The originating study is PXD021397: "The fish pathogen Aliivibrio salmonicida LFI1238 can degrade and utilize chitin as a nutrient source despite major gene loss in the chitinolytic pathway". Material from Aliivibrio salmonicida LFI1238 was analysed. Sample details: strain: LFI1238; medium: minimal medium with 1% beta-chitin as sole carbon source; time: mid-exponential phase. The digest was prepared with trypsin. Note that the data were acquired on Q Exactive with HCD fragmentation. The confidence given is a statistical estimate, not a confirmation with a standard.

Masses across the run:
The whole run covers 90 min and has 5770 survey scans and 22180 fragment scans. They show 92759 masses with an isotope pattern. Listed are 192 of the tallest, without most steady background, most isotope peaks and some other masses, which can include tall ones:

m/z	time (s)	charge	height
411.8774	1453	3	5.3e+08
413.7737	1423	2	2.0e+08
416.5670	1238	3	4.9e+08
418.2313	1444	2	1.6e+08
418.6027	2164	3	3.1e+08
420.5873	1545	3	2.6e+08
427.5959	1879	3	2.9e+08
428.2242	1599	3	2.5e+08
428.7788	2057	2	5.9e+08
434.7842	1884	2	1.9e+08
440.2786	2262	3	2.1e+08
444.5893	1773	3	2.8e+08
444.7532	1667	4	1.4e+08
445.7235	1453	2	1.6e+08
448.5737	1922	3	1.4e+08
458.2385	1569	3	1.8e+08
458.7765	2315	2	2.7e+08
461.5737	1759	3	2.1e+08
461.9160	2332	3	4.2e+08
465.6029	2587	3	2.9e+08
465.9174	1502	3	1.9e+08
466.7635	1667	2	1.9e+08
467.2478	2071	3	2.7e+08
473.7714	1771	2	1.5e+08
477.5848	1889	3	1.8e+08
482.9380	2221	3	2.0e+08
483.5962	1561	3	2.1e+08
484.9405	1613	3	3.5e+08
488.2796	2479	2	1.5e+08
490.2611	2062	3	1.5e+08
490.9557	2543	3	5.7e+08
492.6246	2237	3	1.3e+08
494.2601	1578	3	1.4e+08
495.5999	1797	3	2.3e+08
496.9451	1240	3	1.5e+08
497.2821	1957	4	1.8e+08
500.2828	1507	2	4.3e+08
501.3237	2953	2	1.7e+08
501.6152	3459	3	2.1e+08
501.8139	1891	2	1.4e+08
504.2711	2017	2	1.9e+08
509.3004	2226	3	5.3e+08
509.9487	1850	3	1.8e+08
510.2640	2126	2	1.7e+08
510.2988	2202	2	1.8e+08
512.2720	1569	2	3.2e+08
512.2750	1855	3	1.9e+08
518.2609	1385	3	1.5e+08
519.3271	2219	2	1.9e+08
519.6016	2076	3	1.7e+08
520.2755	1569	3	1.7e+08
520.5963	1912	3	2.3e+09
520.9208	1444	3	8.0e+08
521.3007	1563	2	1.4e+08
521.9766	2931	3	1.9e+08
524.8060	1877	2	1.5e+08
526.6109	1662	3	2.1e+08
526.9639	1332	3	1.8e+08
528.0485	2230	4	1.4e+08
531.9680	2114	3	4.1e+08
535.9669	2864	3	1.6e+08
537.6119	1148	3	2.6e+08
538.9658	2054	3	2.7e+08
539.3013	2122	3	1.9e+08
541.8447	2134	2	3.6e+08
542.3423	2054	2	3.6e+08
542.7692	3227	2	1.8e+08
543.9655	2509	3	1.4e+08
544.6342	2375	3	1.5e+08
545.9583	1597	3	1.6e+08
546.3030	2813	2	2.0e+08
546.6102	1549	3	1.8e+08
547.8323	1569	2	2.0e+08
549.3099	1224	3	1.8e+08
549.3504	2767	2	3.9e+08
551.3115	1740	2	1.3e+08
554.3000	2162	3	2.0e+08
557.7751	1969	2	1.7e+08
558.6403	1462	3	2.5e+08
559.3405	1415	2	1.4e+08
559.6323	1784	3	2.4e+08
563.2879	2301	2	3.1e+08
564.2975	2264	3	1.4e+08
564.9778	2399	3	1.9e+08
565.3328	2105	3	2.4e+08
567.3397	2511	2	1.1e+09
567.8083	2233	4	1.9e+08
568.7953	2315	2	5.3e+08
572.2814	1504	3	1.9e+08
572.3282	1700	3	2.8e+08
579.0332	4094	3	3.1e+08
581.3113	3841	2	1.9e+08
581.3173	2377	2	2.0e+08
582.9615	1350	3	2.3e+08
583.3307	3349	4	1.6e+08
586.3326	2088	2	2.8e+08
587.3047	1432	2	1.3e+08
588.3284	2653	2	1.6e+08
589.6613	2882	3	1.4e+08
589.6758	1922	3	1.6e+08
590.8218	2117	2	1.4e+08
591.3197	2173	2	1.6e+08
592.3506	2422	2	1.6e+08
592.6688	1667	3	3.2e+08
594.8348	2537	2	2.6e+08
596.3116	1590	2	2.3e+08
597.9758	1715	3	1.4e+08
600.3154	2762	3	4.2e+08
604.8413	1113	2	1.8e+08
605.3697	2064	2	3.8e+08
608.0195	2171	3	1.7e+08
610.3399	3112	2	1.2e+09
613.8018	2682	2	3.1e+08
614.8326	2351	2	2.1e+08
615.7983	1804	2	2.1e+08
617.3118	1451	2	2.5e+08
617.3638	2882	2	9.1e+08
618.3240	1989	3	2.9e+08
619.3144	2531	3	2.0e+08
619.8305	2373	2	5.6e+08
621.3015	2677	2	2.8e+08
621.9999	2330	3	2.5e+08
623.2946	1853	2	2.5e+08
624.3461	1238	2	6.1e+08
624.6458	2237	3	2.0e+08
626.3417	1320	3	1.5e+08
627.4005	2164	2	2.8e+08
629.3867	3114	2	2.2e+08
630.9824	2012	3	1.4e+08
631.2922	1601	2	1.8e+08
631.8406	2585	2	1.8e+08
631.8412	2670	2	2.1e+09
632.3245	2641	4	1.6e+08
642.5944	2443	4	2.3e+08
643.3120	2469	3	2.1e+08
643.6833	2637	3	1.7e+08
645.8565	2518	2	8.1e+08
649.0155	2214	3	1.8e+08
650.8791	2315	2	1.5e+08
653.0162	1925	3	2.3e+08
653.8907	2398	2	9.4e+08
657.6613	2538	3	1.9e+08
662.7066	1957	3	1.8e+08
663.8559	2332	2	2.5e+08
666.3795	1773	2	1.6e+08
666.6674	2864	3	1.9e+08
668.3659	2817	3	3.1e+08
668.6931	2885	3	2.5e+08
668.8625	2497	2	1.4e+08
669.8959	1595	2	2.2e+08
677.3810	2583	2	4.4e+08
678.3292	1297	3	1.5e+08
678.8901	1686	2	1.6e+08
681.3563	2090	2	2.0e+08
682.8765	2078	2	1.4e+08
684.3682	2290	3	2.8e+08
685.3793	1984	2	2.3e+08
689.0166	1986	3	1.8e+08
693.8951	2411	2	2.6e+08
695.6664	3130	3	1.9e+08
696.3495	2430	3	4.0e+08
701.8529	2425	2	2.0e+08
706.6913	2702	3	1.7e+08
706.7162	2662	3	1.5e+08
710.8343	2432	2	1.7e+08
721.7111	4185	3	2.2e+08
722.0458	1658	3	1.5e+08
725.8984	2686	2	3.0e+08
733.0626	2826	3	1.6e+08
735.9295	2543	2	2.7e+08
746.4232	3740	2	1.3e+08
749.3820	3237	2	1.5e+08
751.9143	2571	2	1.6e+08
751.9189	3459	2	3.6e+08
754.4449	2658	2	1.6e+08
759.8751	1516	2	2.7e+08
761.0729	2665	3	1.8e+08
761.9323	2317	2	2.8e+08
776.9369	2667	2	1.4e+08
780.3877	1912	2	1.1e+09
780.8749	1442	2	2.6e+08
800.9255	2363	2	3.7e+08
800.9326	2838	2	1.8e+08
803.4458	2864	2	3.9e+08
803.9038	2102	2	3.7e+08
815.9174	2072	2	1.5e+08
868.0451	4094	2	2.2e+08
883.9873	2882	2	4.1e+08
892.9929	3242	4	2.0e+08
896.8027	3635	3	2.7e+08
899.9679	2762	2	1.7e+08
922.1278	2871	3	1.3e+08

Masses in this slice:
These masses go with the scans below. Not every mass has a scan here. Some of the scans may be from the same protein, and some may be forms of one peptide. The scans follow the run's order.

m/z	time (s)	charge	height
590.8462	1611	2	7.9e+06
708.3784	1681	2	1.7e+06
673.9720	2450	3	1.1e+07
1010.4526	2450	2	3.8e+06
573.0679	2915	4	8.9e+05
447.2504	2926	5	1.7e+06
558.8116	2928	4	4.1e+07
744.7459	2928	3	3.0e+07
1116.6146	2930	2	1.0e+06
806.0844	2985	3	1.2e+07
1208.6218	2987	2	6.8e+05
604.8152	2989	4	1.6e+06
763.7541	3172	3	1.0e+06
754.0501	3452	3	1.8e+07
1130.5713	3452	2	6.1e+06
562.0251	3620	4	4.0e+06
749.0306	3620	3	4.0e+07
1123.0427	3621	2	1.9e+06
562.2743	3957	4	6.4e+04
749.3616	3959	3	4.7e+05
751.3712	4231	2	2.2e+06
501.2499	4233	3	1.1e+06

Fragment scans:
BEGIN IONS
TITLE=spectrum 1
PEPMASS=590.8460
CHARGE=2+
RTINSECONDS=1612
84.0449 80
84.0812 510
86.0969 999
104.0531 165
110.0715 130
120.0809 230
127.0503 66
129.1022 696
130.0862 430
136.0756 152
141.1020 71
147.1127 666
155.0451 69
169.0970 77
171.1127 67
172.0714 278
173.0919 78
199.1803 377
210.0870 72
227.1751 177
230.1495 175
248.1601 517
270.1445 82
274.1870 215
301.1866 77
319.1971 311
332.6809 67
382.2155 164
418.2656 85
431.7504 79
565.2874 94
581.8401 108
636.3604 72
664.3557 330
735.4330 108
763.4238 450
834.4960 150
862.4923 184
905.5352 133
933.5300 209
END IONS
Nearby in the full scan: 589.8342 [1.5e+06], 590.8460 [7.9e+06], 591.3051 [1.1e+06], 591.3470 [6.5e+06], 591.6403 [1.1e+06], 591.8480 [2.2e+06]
Hits:
* RGFGFVVVATK, secure, 99%
Fragment matches:
  129.1022 y1-H2O
  147.1127 y1
  248.1601 y2
  84.0812 imm(K-NH3)
  763.4238 b7
  130.0862 y1-NH3
  664.3557 b6
  319.1971 y3
  120.0809 imm(F)
  933.5300 b9
  862.4923 b8
  230.1495 y2-H2O
  382.2155 b7++
  834.4960 a8
  905.5352 a9
  581.8401 p-H2O++
  735.4330 a7
  565.2874 b5
  418.2656 y4
  431.7504 b8++
  173.0919 int(AT)
  301.1866 y3-H2O
  636.3604 a6
  332.6809 b6++
  171.1127 int(VA)

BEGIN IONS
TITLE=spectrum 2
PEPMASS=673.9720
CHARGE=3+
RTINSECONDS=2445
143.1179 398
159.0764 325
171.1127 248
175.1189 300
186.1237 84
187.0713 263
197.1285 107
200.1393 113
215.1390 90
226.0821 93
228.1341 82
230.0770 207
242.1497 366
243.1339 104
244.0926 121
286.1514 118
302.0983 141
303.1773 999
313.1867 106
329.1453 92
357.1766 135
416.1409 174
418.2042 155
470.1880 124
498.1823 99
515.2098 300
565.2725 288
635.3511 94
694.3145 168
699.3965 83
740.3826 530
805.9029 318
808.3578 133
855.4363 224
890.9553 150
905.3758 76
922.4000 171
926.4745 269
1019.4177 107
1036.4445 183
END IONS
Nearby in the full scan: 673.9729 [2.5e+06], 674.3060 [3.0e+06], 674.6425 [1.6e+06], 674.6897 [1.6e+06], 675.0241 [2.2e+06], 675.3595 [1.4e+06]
Hits:
* DADNVIENLNNNEFDQR, secure, 99%
Fragment matches:
  303.1773 y2
  159.0764 a2
  175.1189 y1
  515.2098 b5
  565.2725 y4
  187.0713 b2
  230.0770 int(DN)
  1036.4445 y8
  416.1409 b4
  922.4000 y7
  694.3145 y5
  418.2042 y3
  302.0983 b3
  357.1766 int(IEN)
  808.3578 y6
  244.0926 int(EN)
  286.1514 y2-NH3
  200.1393 int(NL-CO)
  1019.4177 y8-NH3
  243.1339 int(IE)
  498.1823 b5-NH3
  226.0821 int(EN-H2O)
  329.1453 int(DNV)
  215.1390 int(IE-CO)
  228.1341 int(NL)
  905.3758 y7-NH3

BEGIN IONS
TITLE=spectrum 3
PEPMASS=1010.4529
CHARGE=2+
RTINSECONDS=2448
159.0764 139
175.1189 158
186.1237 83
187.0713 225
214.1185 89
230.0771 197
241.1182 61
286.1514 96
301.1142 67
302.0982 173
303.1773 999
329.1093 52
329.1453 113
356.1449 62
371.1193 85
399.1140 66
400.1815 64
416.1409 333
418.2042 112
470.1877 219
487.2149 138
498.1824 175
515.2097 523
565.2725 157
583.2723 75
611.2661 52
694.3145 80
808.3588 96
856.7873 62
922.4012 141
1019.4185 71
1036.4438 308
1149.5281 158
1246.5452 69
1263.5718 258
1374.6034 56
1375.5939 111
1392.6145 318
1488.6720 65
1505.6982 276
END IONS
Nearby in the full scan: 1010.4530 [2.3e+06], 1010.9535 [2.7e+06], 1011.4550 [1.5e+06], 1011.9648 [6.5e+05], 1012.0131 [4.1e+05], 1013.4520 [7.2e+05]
Same neutral mass as scan 2, in a different charge state and at about the same time. The peaks in common include that scan's y1, y2, y3, y4, y5, y6, y7 and y8.
Hits:
* DADNVIENLNNNEFDQR, secure, 99%
Fragment matches:
  303.1773 y2
  515.2097 b5
  416.1409 b4
  1392.6145 y11
  1036.4438 y8
  1505.6982 y12
  1263.5718 y10
  187.0713 b2
  230.0771 int(DN)
  498.1824 b5-NH3
  302.0982 b3
  1149.5281 y9
  175.1189 y1
  565.2725 y4
  922.4012 y7
  159.0764 a2
  487.2149 a5
  329.1453 int(DNV)
  418.2042 y3
  1375.5939 y11-NH3
  286.1514 y2-NH3
  808.3588 y6
  214.1185 int(NV)
  186.1237 int(NV-CO)
  694.3145 y5
  1019.4185 y8-NH3
  1246.5452 y10-NH3
  301.1142 int(ADN)
  399.1140 b4-NH3
  1488.6720 y12-NH3
  400.1815 int(ADNV)
  1374.6034 y11-H2O
  611.2661 b6-NH3

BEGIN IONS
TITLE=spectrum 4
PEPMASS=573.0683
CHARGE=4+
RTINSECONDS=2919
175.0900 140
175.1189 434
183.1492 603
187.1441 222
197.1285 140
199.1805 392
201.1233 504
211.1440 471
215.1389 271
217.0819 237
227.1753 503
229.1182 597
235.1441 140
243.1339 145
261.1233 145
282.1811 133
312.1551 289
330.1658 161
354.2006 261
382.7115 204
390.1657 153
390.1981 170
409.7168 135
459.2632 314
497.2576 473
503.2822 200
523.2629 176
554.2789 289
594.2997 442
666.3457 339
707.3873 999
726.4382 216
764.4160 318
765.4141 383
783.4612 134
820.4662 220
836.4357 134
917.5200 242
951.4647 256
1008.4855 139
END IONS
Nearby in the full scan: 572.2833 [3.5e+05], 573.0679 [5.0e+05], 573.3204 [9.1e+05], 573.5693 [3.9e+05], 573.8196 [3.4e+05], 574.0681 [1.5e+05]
Hits: unidentified

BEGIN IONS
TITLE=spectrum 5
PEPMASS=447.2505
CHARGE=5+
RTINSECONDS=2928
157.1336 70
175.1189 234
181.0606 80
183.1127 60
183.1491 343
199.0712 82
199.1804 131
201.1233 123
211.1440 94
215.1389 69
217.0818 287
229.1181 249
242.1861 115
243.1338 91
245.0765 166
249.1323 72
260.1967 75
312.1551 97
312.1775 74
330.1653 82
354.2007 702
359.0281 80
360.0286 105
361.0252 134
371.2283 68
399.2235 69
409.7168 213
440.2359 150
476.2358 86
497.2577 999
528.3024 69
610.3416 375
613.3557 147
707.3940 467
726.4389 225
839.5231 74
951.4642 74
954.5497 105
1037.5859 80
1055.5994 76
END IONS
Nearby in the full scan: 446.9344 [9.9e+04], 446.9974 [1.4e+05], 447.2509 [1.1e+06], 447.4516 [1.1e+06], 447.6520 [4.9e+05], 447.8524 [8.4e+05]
Hits:
* LKELELIDTIIDEPLGGAHR, secure, 99%
Fragment matches:
  497.2577 y5
  354.2007 y7++
  707.3940 y7
  610.3416 y6
  183.1491 int(PL-CO)
  217.0818 int(DT)
  229.1181 int(ID)
  175.1189 y1
  726.4389 b6
  409.7168 y8-H2O++
  245.0765 int(DE)
  440.2359 y4
  613.3557 b5
  201.1233 int(ID-CO)
  242.1861 b2
  954.5497 b8
  312.1551 int(IDT-H2O)
  211.1440 int(PL)
  243.1338 int(EL)
  476.2358 y9++
  199.0712 int(DT-H2O)
  330.1653 int(IDT)
  1037.5859 b9-H2O
  1055.5994 b9
  951.4642 y9
  839.5231 b7
  312.1775 y2
  249.1323 y5++
  528.3024 b9++
  215.1389 int(TI)
  371.2283 b3

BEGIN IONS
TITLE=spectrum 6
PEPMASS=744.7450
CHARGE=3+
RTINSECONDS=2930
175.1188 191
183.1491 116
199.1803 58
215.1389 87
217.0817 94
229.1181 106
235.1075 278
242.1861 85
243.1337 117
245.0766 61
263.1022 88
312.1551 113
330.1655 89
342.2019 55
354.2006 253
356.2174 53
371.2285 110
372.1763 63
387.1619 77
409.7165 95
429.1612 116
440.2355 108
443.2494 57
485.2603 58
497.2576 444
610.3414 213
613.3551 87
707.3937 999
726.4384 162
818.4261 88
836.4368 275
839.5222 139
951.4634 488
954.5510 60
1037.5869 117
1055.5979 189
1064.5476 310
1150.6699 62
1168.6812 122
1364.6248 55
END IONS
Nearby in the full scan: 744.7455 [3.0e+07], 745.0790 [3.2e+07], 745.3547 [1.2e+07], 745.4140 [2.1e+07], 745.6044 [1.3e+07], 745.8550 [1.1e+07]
Same neutral mass as scan 5, at another charge and at about the same time. The peaks in common include scan 5's b9, y1, y4, y5, y6, y7, y7++ and y9.
Hits:
* LKELELIDTIIDEPLGGAHR, secure, 99%
Fragment matches:
  707.3937 y7
  951.4634 y9
  497.2576 y5
  1064.5476 y10
  836.4368 y8
  354.2006 y7++
  610.3414 y6
  175.1188 y1
  1055.5979 b9
  726.4384 b6
  839.5222 b7
  1168.6812 b10
  243.1337 int(EL)
  1037.5869 b9-H2O
  312.1551 int(IDT-H2O)
  371.2285 b3
  440.2355 y4
  229.1181 int(ID)
  409.7165 y8-H2O++
  217.0817 int(DT)
  330.1655 int(IDT)
  818.4261 y8-H2O
  215.1389 int(TI)
  613.3551 b5
  242.1861 b2
  372.1763 int(ELE)
  1150.6699 b10-H2O
  245.0766 int(DE)
  954.5510 b8
  485.2603 int(ELEL)
  443.2494 int(LIDT)
  342.2019 int(LID)
  356.2174 int(LEL)

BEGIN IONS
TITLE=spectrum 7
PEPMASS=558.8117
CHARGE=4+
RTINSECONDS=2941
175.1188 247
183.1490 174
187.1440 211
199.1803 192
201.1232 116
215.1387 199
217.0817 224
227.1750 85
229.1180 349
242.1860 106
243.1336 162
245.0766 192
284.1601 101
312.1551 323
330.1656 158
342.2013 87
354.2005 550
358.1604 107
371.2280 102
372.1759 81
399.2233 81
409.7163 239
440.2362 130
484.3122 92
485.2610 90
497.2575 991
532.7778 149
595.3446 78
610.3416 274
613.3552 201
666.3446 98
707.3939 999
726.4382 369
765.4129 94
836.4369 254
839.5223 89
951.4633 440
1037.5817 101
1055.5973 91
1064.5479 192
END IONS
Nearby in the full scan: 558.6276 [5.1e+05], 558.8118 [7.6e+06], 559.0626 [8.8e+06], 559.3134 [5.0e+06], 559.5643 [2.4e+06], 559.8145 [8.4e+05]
The same neutral mass as scan 5, at another charge and at about the same time. The peaks in common include scan 5's b9, y1, y4, y5, y6, y7, y7++ and y9.
Hits:
* LKELELIDTIIDEPLGGAHR, secure, 99%
Fragment matches:
  707.3939 y7
  497.2575 y5
  354.2005 y7++
  951.4633 y9
  726.4382 b6
  229.1180 int(ID)
  312.1551 int(IDT-H2O)
  610.3416 y6
  836.4369 y8
  175.1188 y1
  409.7163 y8-H2O++
  217.0817 int(DT)
  187.1440 int(TI-CO)
  613.3552 b5
  215.1387 int(TI)
  1064.5479 y10
  199.1803 int(LI-CO)
  245.0766 int(DE)
  243.1336 int(EL)
  330.1656 int(IDT)
  532.7778 y10++
  440.2362 y4
  201.1232 int(ID-CO)
  358.1604 int(IDE)
  242.1860 b2
  371.2280 b3
  1037.5817 b9-H2O
  484.3122 b4
  1055.5973 b9
  485.2610 int(ELEL)
  839.5223 b7
  342.2013 int(LID)
  227.1750 int(LI)
  372.1759 int(ELE)
  595.3446 b5-H2O

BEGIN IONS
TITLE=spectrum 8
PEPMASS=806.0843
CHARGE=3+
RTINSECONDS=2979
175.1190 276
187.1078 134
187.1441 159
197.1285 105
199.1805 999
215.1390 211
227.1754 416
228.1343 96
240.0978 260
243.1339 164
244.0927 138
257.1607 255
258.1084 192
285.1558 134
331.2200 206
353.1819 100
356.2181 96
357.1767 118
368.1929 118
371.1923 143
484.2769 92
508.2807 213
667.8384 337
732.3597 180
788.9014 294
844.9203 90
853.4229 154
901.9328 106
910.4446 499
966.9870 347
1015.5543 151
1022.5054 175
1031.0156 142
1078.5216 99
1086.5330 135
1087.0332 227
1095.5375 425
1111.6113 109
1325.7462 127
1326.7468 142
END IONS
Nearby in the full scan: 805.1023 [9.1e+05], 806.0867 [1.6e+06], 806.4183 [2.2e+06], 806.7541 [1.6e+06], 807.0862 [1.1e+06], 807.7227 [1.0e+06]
Hits:
* LIEQLNELEGFDEEALLERR, secure, 99%
Fragment matches:
  199.1805 a2
  910.4446 y15++
  1095.5375 y18++
  227.1754 b2
  966.9870 y16++
  667.8384 y11++
  788.9014 y13++
  175.1190 y1
  240.0978 int(EQ-H2O)
  1087.0332 y18-NH3++
  508.2807 y8++
  215.1390 int(IE-CO)
  331.2200 y2
  258.1084 int(EQ)
  732.3597 y12++
  1022.5054 y17-NH3++
  243.1339 int(IE)
  853.4229 y14++
  1015.5543 y8
  371.1923 int(IEQ)
  1031.0156 y17++
  244.0927 int(NE)
  1086.5330 y18-H2O++
  357.1767 int(LNE)
  901.9328 y15-NH3++
  353.1819 int(IEQ-H2O)
  228.1343 int(LN)
  356.2181 b3
  484.2769 b4

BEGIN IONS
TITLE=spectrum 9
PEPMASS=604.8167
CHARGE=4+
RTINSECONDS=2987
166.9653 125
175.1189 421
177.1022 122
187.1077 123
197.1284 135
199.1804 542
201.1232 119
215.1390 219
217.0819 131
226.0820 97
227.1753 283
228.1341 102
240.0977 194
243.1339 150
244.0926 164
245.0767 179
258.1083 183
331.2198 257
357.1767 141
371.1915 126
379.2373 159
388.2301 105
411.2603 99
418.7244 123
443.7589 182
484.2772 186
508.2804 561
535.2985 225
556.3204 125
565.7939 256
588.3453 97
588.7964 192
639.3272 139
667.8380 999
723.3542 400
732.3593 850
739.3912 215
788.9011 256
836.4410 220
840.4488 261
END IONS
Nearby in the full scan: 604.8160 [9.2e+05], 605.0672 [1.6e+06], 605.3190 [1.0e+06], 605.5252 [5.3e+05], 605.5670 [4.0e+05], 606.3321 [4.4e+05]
The same neutral mass as scan 8, at another charge and at about the same time. Shared peaks include scan 8's b2, b4, y1, y2, y8++, y11++, y12++ and y13++.
Hits:
* LIEQLNELEGFDEEALLERR, secure, 99%
Fragment matches:
  667.8380 y11++
  732.3593 y12++
  508.2804 y8++
  199.1804 a2
  175.1189 y1
  723.3542 y12-H2O++
  227.1753 b2
  840.4488 b7
  331.2198 y2
  565.7939 y9++
  788.9011 y13++
  215.1390 int(IE-CO)
  240.0977 int(EQ-H2O)
  484.2772 b4
  258.1083 int(EQ)
  443.7589 y7++
  245.0767 int(DE)
  244.0926 int(NE)
  379.2373 y6++
  243.1339 int(IE)
  357.1767 int(LNE)
  639.3272 y10++
  217.0819 int(DE-CO)
  371.1915 int(IEQ)
  556.3204 y4-NH3
  228.1341 int(LN)
  226.0820 int(NE-H2O)

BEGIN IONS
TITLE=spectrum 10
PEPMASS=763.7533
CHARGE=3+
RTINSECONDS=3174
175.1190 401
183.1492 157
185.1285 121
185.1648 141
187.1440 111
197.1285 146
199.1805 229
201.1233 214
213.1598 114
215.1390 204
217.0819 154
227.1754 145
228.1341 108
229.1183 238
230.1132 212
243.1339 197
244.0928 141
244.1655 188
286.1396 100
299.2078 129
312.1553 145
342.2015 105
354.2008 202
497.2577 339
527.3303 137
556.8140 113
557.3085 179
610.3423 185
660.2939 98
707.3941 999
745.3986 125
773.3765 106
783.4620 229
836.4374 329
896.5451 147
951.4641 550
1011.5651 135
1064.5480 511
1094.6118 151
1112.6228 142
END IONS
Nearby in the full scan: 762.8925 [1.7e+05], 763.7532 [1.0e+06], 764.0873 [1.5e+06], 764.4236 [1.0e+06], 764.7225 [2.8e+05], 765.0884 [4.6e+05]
Compared with scan 7, the neutral mass is about 57.02 Da heavier. The peaks in common include that scan's y1, y5, y6, y7, y7++, y8, y9 and y10. Shifted by that mass: that scan's b2 to 299.2078, b6 to 783.4620, b7 to 896.5451, b9 to 1112.6228.
Hits:
* LK(+57.02)ELELIDTIIDEPLGGAHR, uncertain, 50%
* (+57.02)-LKELELIDTIIDEPLGGAHR, outside chance, 20%
Same sequence; the site is what is uncertain.
Fragment matches for the leading candidate:
  707.3941 y7
  951.4641 y9
  1064.5480 y10
  175.1190 y1
  497.2577 y5
  836.4374 y8
  229.1183 int(ID)
  199.1805 int(LI-CO)
  783.4620 b6
  201.1233 int(ID-CO)
  215.1390 int(TI)
  354.2008 y7++
  243.1339 int(EL)
  610.3423 y6
  217.0819 int(DT)
  1094.6118 b9-H2O
  896.5451 b7
  197.1285 int(TI-H2O)
  227.1754 int(LI)
  1112.6228 b9
  1011.5651 b8
  299.2078 b2
  556.8140 b9++
  187.1440 int(TI-CO)
  228.1341 int(LGG)
  342.2015 int(LID)

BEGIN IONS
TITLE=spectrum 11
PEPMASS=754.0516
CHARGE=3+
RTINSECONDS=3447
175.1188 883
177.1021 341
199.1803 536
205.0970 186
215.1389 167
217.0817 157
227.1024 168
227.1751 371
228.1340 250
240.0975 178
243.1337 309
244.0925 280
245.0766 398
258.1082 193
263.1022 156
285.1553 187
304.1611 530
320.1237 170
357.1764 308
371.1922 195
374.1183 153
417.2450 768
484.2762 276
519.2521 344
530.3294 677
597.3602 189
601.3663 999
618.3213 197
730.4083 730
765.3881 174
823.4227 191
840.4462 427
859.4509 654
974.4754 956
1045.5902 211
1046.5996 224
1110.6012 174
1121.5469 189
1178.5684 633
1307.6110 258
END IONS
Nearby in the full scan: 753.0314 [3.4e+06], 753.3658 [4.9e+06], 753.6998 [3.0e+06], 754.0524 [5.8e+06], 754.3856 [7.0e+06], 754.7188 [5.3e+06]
Relative to scan 8, this peptide measures about 156.10 Da lighter. The peaks in common include that scan's b2, b4 and y1. Shifted by that mass: that scan's y8 to 859.4509 (y7 here).
Hits:
* LIEQLNELEGFDEEALLER, secure, 99%
Fragment matches:
  601.3663 y5
  974.4754 y8
  175.1188 y1
  417.2450 y3
  730.4083 y6
  530.3294 y4
  859.4509 y7
  1178.5684 y10
  199.1803 a2
  304.1611 y2
  840.4462 b7
  245.0766 int(DE)
  227.1751 b2
  177.1021 int(GF-CO)
  243.1337 int(IE)
  357.1764 int(LNE)
  244.0925 int(NE)
  484.2762 b4
  1307.6110 y11
  228.1340 int(LN)
  371.1922 int(IEQ)
  258.1082 int(EQ)
  823.4227 b7-NH3
  597.3602 b5
  1121.5469 y9
  205.0970 int(GF)
  240.0975 int(EQ-H2O)
  320.1237 int(GFD)
  215.1389 int(IE-CO)
  217.0817 int(DE-CO)
  263.1022 int(FD)
  374.1183 int(DEE)

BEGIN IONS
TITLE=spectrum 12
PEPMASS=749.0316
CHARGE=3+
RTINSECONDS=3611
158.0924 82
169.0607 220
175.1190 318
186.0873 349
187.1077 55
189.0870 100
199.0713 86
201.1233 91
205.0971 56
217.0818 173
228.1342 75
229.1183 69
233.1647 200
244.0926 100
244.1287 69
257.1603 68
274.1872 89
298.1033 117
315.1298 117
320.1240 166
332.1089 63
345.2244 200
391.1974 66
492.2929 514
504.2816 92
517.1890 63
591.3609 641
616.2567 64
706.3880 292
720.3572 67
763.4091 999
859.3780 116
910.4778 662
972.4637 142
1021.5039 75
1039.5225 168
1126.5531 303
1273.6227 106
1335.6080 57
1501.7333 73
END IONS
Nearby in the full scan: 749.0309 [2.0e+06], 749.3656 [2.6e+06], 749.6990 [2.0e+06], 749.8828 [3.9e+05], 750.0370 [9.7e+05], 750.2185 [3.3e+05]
Hits:
* ANESDVKDLFSEFGDVFAVR, secure, 99%
Fragment matches:
  763.4091 y7
  910.4778 y8
  591.3609 y5
  492.2929 y4
  186.0873 b2
  175.1190 y1
  1126.5531 y10
  706.3880 y6
  169.0607 b2-NH3
  345.2244 y3
  217.0818 int(ES)
  1039.5225 y9
  320.1240 int(FGD)
  972.4637 b9
  315.1298 b3
  298.1033 b3-NH3
  859.3780 b8
  1273.6227 y11
  244.0926 int(NE)
  189.0870 int(ES-CO)
  504.2816 int(KDLF)
  201.1233 int(DL-CO)
  274.1872 y2
  199.0713 int(ES-H2O)
  158.0924 a2
  1021.5039 y9-H2O
  1501.7333 y13
  229.1183 int(DL)
  244.1287 int(KD)
  257.1603 y2-NH3
  616.2567 b6
  332.1089 int(ESD)
  517.1890 b5
  1335.6080 b12
  205.0971 int(FG)

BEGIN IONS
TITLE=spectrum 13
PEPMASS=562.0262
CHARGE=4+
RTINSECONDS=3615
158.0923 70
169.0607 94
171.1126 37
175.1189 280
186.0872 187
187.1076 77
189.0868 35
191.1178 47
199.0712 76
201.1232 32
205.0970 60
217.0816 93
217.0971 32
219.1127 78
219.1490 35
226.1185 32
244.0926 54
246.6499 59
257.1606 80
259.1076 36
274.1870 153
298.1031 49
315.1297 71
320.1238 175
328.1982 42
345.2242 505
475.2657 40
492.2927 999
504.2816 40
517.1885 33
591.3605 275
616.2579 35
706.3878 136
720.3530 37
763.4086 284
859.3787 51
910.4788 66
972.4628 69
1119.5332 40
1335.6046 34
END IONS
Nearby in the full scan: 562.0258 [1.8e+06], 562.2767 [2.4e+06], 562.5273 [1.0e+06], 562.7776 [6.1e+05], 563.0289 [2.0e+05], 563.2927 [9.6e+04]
The same neutral mass as scan 12, in a different charge state and at about the same time. Shared peaks include that scan's y1, y2, y3, y4, y5, y6, y7 and y8.
Hits:
* ANESDVKDLFSEFGDVFAVR, secure, 99%
Fragment matches:
  492.2927 y4
  345.2242 y3
  763.4086 y7
  175.1189 y1
  591.3605 y5
  186.0872 b2
  320.1238 int(FGD)
  274.1870 y2
  706.3878 y6
  169.0607 b2-NH3
  217.0816 int(ES)
  257.1606 y2-NH3
  219.1127 int(FA)
  199.0712 int(ES-H2O)
  315.1297 b3
  158.0923 a2
  972.4628 b9
  910.4788 y8
  205.0970 int(FG)
  246.6499 y4++
  244.0926 int(NE)
  859.3787 b8
  298.1031 b3-NH3
  191.1178 int(FA-CO)
  328.1982 y3-NH3
  504.2816 int(KDLF)
  475.2657 y4-NH3
  1119.5332 b10
  171.1126 int(AV)
  189.0868 int(ES-CO)
  616.2579 b6
  1335.6046 b12
  517.1885 b5

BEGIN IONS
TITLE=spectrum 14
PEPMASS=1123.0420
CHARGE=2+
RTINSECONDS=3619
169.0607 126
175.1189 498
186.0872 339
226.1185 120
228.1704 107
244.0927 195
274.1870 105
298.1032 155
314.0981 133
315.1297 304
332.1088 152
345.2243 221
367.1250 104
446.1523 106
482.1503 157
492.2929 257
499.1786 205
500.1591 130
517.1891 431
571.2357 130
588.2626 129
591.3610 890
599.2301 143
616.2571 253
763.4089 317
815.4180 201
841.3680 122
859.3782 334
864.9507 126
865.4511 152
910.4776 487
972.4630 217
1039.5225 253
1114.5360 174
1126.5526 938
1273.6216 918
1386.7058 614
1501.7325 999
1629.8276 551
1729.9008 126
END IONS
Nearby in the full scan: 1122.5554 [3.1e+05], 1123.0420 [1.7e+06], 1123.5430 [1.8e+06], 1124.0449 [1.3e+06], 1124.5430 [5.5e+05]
Same neutral mass as scan 12, at another charge and at about the same time. Recurring here: that scan's y4, y5, y7, y8, y9, y10, y11 and y13.
Hits:
* ANESDVKDLFSEFGDVFAVR, secure, 99%
Fragment matches:
  1501.7325 y13
  1126.5526 y10
  1273.6216 y11
  591.3610 y5
  1386.7058 y12
  1629.8276 y14
  175.1189 y1
  910.4776 y8
  517.1891 b5
  186.0872 b2
  859.3782 b8
  763.4089 y7
  315.1297 b3
  492.2929 y4
  616.2571 b6
  1039.5225 y9
  345.2243 y3
  972.4630 b9
  499.1786 b5-H2O
  815.4180 y14++
  244.0927 int(NE)
  1114.5360 p-NH3++
  298.1032 b3-NH3
  332.1088 int(ESD)
  865.4511 y15++ isotope
  599.2301 b6-NH3
  314.0981 int(ESD-H2O)
  500.1591 b5-NH3
  588.2626 a6
  169.0607 b2-NH3
  864.9507 y15++
  841.3680 b8-H2O
  228.1704 int(VK)
  446.1523 int(NESD)
  274.1870 y2

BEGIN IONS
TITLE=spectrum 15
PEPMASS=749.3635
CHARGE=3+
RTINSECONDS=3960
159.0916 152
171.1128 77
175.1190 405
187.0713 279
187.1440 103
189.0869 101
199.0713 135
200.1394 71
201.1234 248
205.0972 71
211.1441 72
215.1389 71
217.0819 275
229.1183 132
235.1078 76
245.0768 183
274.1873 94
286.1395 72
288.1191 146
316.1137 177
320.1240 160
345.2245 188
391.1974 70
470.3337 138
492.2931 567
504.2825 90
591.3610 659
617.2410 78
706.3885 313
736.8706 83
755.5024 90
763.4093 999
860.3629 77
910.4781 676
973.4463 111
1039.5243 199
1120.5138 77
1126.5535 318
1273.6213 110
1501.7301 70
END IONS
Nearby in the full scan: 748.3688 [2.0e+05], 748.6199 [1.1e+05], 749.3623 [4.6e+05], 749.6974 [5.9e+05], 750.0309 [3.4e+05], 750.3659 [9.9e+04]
Against scan 13, this peptide measures about 0.99 Da heavier. Recurring here: scan 13's y1, y2, y3, y4, y5, y6, y7 and y8. Moved by the same mass: scan 13's b3 to 316.1137, b6 to 617.2410, b8 to 860.3629, b9 to 973.4463, b10 to 1120.5138.
Hits:
* AN(+0.98)ESDVKDLFSEFGDVFAVR, probable, 90%
Fragment matches:
  763.4093 y7
  910.4781 y8
  591.3610 y5
  492.2931 y4
  175.1190 y1
  1126.5535 y10
  706.3885 y6
  187.0713 b2
  217.0819 int(ES)
  201.1234 int(DL-CO)
  1039.5243 y9
  345.2245 y3
  245.0768 int(N(+0.98)E)
  316.1137 b3
  320.1240 int(FGD)
  288.1191 a3
  199.0713 int(ES-H2O)
  229.1183 int(DL)
  973.4463 b9
  1273.6213 y11
  189.0869 int(ES-CO)
  274.1873 y2
  504.2825 int(KDLF)
  617.2410 b6
  860.3629 b8
  1120.5138 b10
  171.1128 int(AV)
  235.1078 int(FS)
  205.0972 int(FG)
  1501.7301 y13

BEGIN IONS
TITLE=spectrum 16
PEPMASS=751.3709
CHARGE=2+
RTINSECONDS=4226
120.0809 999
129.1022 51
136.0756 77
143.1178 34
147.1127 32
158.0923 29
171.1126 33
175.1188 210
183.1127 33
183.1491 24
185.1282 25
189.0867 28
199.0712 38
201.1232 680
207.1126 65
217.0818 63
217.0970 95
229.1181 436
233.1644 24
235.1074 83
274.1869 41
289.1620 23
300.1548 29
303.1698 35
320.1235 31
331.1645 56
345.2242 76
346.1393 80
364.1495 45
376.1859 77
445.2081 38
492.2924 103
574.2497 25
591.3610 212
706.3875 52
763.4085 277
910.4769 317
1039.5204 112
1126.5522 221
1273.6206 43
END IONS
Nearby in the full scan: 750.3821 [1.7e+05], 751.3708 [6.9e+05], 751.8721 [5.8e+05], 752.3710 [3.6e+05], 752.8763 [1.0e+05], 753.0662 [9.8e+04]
Against scan 14, the neutral mass is about 743.34 Da lighter. Shared peaks include that scan's y3, y4, y5, y7, y8, y9, y10 and y11. Shifted by that mass: that scan's b9 to 229.1181 (b2 here).
Hits:
* DLFSEFGDVFAVR, secure, 99%
Fragment matches:
  120.0809 imm(F)
  201.1232 a2
  229.1181 b2
  910.4769 y8
  763.4085 y7
  1126.5522 y10
  591.3610 y5
  175.1188 y1
  1039.5204 y9
  492.2924 y4
  217.0970 int(FS-H2O)
  235.1074 int(FS)
  346.1393 int(FSE-H2O)
  376.1859 b3
  345.2242 y3
  207.1126 int(FS-CO)
  217.0818 int(SE)
  706.3875 y6
  364.1495 int(FSE)
  1273.6206 y11
  274.1869 y2
  445.2081 b4-H2O
  199.0712 int(SE-H2O)
  143.1178 int(AV-CO)
  171.1126 int(AV)
  320.1235 int(FGD)
  158.0923 y1-NH3
  189.0867 int(SE-CO)
  574.2497 b5-H2O

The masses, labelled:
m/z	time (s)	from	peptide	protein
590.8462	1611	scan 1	RGFGFVVVATK	RNA binding protein (B6ENT0)
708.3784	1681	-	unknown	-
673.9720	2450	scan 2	DADNVIENLNNNEFDQR	RNA binding protein (B6ENT0)
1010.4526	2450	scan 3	DADNVIENLNNNEFDQR	RNA binding protein (B6ENT0)
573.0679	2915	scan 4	unknown	-
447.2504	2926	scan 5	LKELELIDTIIDEPLGGAHR	accA
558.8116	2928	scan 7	LKELELIDTIIDEPLGGAHR	accA
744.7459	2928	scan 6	LKELELIDTIIDEPLGGAHR	accA
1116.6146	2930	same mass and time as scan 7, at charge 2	LKELELIDTIIDEPLGGAHR	accA
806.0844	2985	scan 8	LIEQLNELEGFDEEALLERR	accA
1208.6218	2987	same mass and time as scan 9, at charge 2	LIEQLNELEGFDEEALLERR	accA
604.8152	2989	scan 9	LIEQLNELEGFDEEALLERR	accA
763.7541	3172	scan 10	LK(+57.02)ELELIDTIIDEPLGGAHR (uncertain)	accA, if the peptide is right
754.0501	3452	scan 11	LIEQLNELEGFDEEALLER	accA
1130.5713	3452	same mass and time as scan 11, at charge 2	LIEQLNELEGFDEEALLER	accA
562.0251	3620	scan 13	ANESDVKDLFSEFGDVFAVR	RNA binding protein (B6ENT0)
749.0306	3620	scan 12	ANESDVKDLFSEFGDVFAVR	RNA binding protein (B6ENT0)
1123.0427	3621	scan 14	ANESDVKDLFSEFGDVFAVR	RNA binding protein (B6ENT0)
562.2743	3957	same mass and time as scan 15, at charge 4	AN(+0.98)ESDVKDLFSEFGDVFAVR	RNA binding protein (B6ENT0)
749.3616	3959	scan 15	AN(+0.98)ESDVKDLFSEFGDVFAVR	RNA binding protein (B6ENT0)
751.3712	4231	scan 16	DLFSEFGDVFAVR	RNA binding protein (B6ENT0)
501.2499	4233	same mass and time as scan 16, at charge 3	DLFSEFGDVFAVR	RNA binding protein (B6ENT0)

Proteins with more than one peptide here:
- Scans 1, 2, 3, 12, 13, 14, 15 and 16: 4 peptides of RNA binding protein (VSAL_I2883, B6ENT0). These scans cover residues 83-102 and 113-140 of its 161 residues.
- Scans 5, 6, 7, 8, 9 and 11: 3 peptides of Acetyl-coenzyme A carboxylase carboxyl transferase subunit alpha (accA, B6EJW4). These scans cover residues 258-277 and 290-309 of its 319 residues. Scan 10 may belong here too.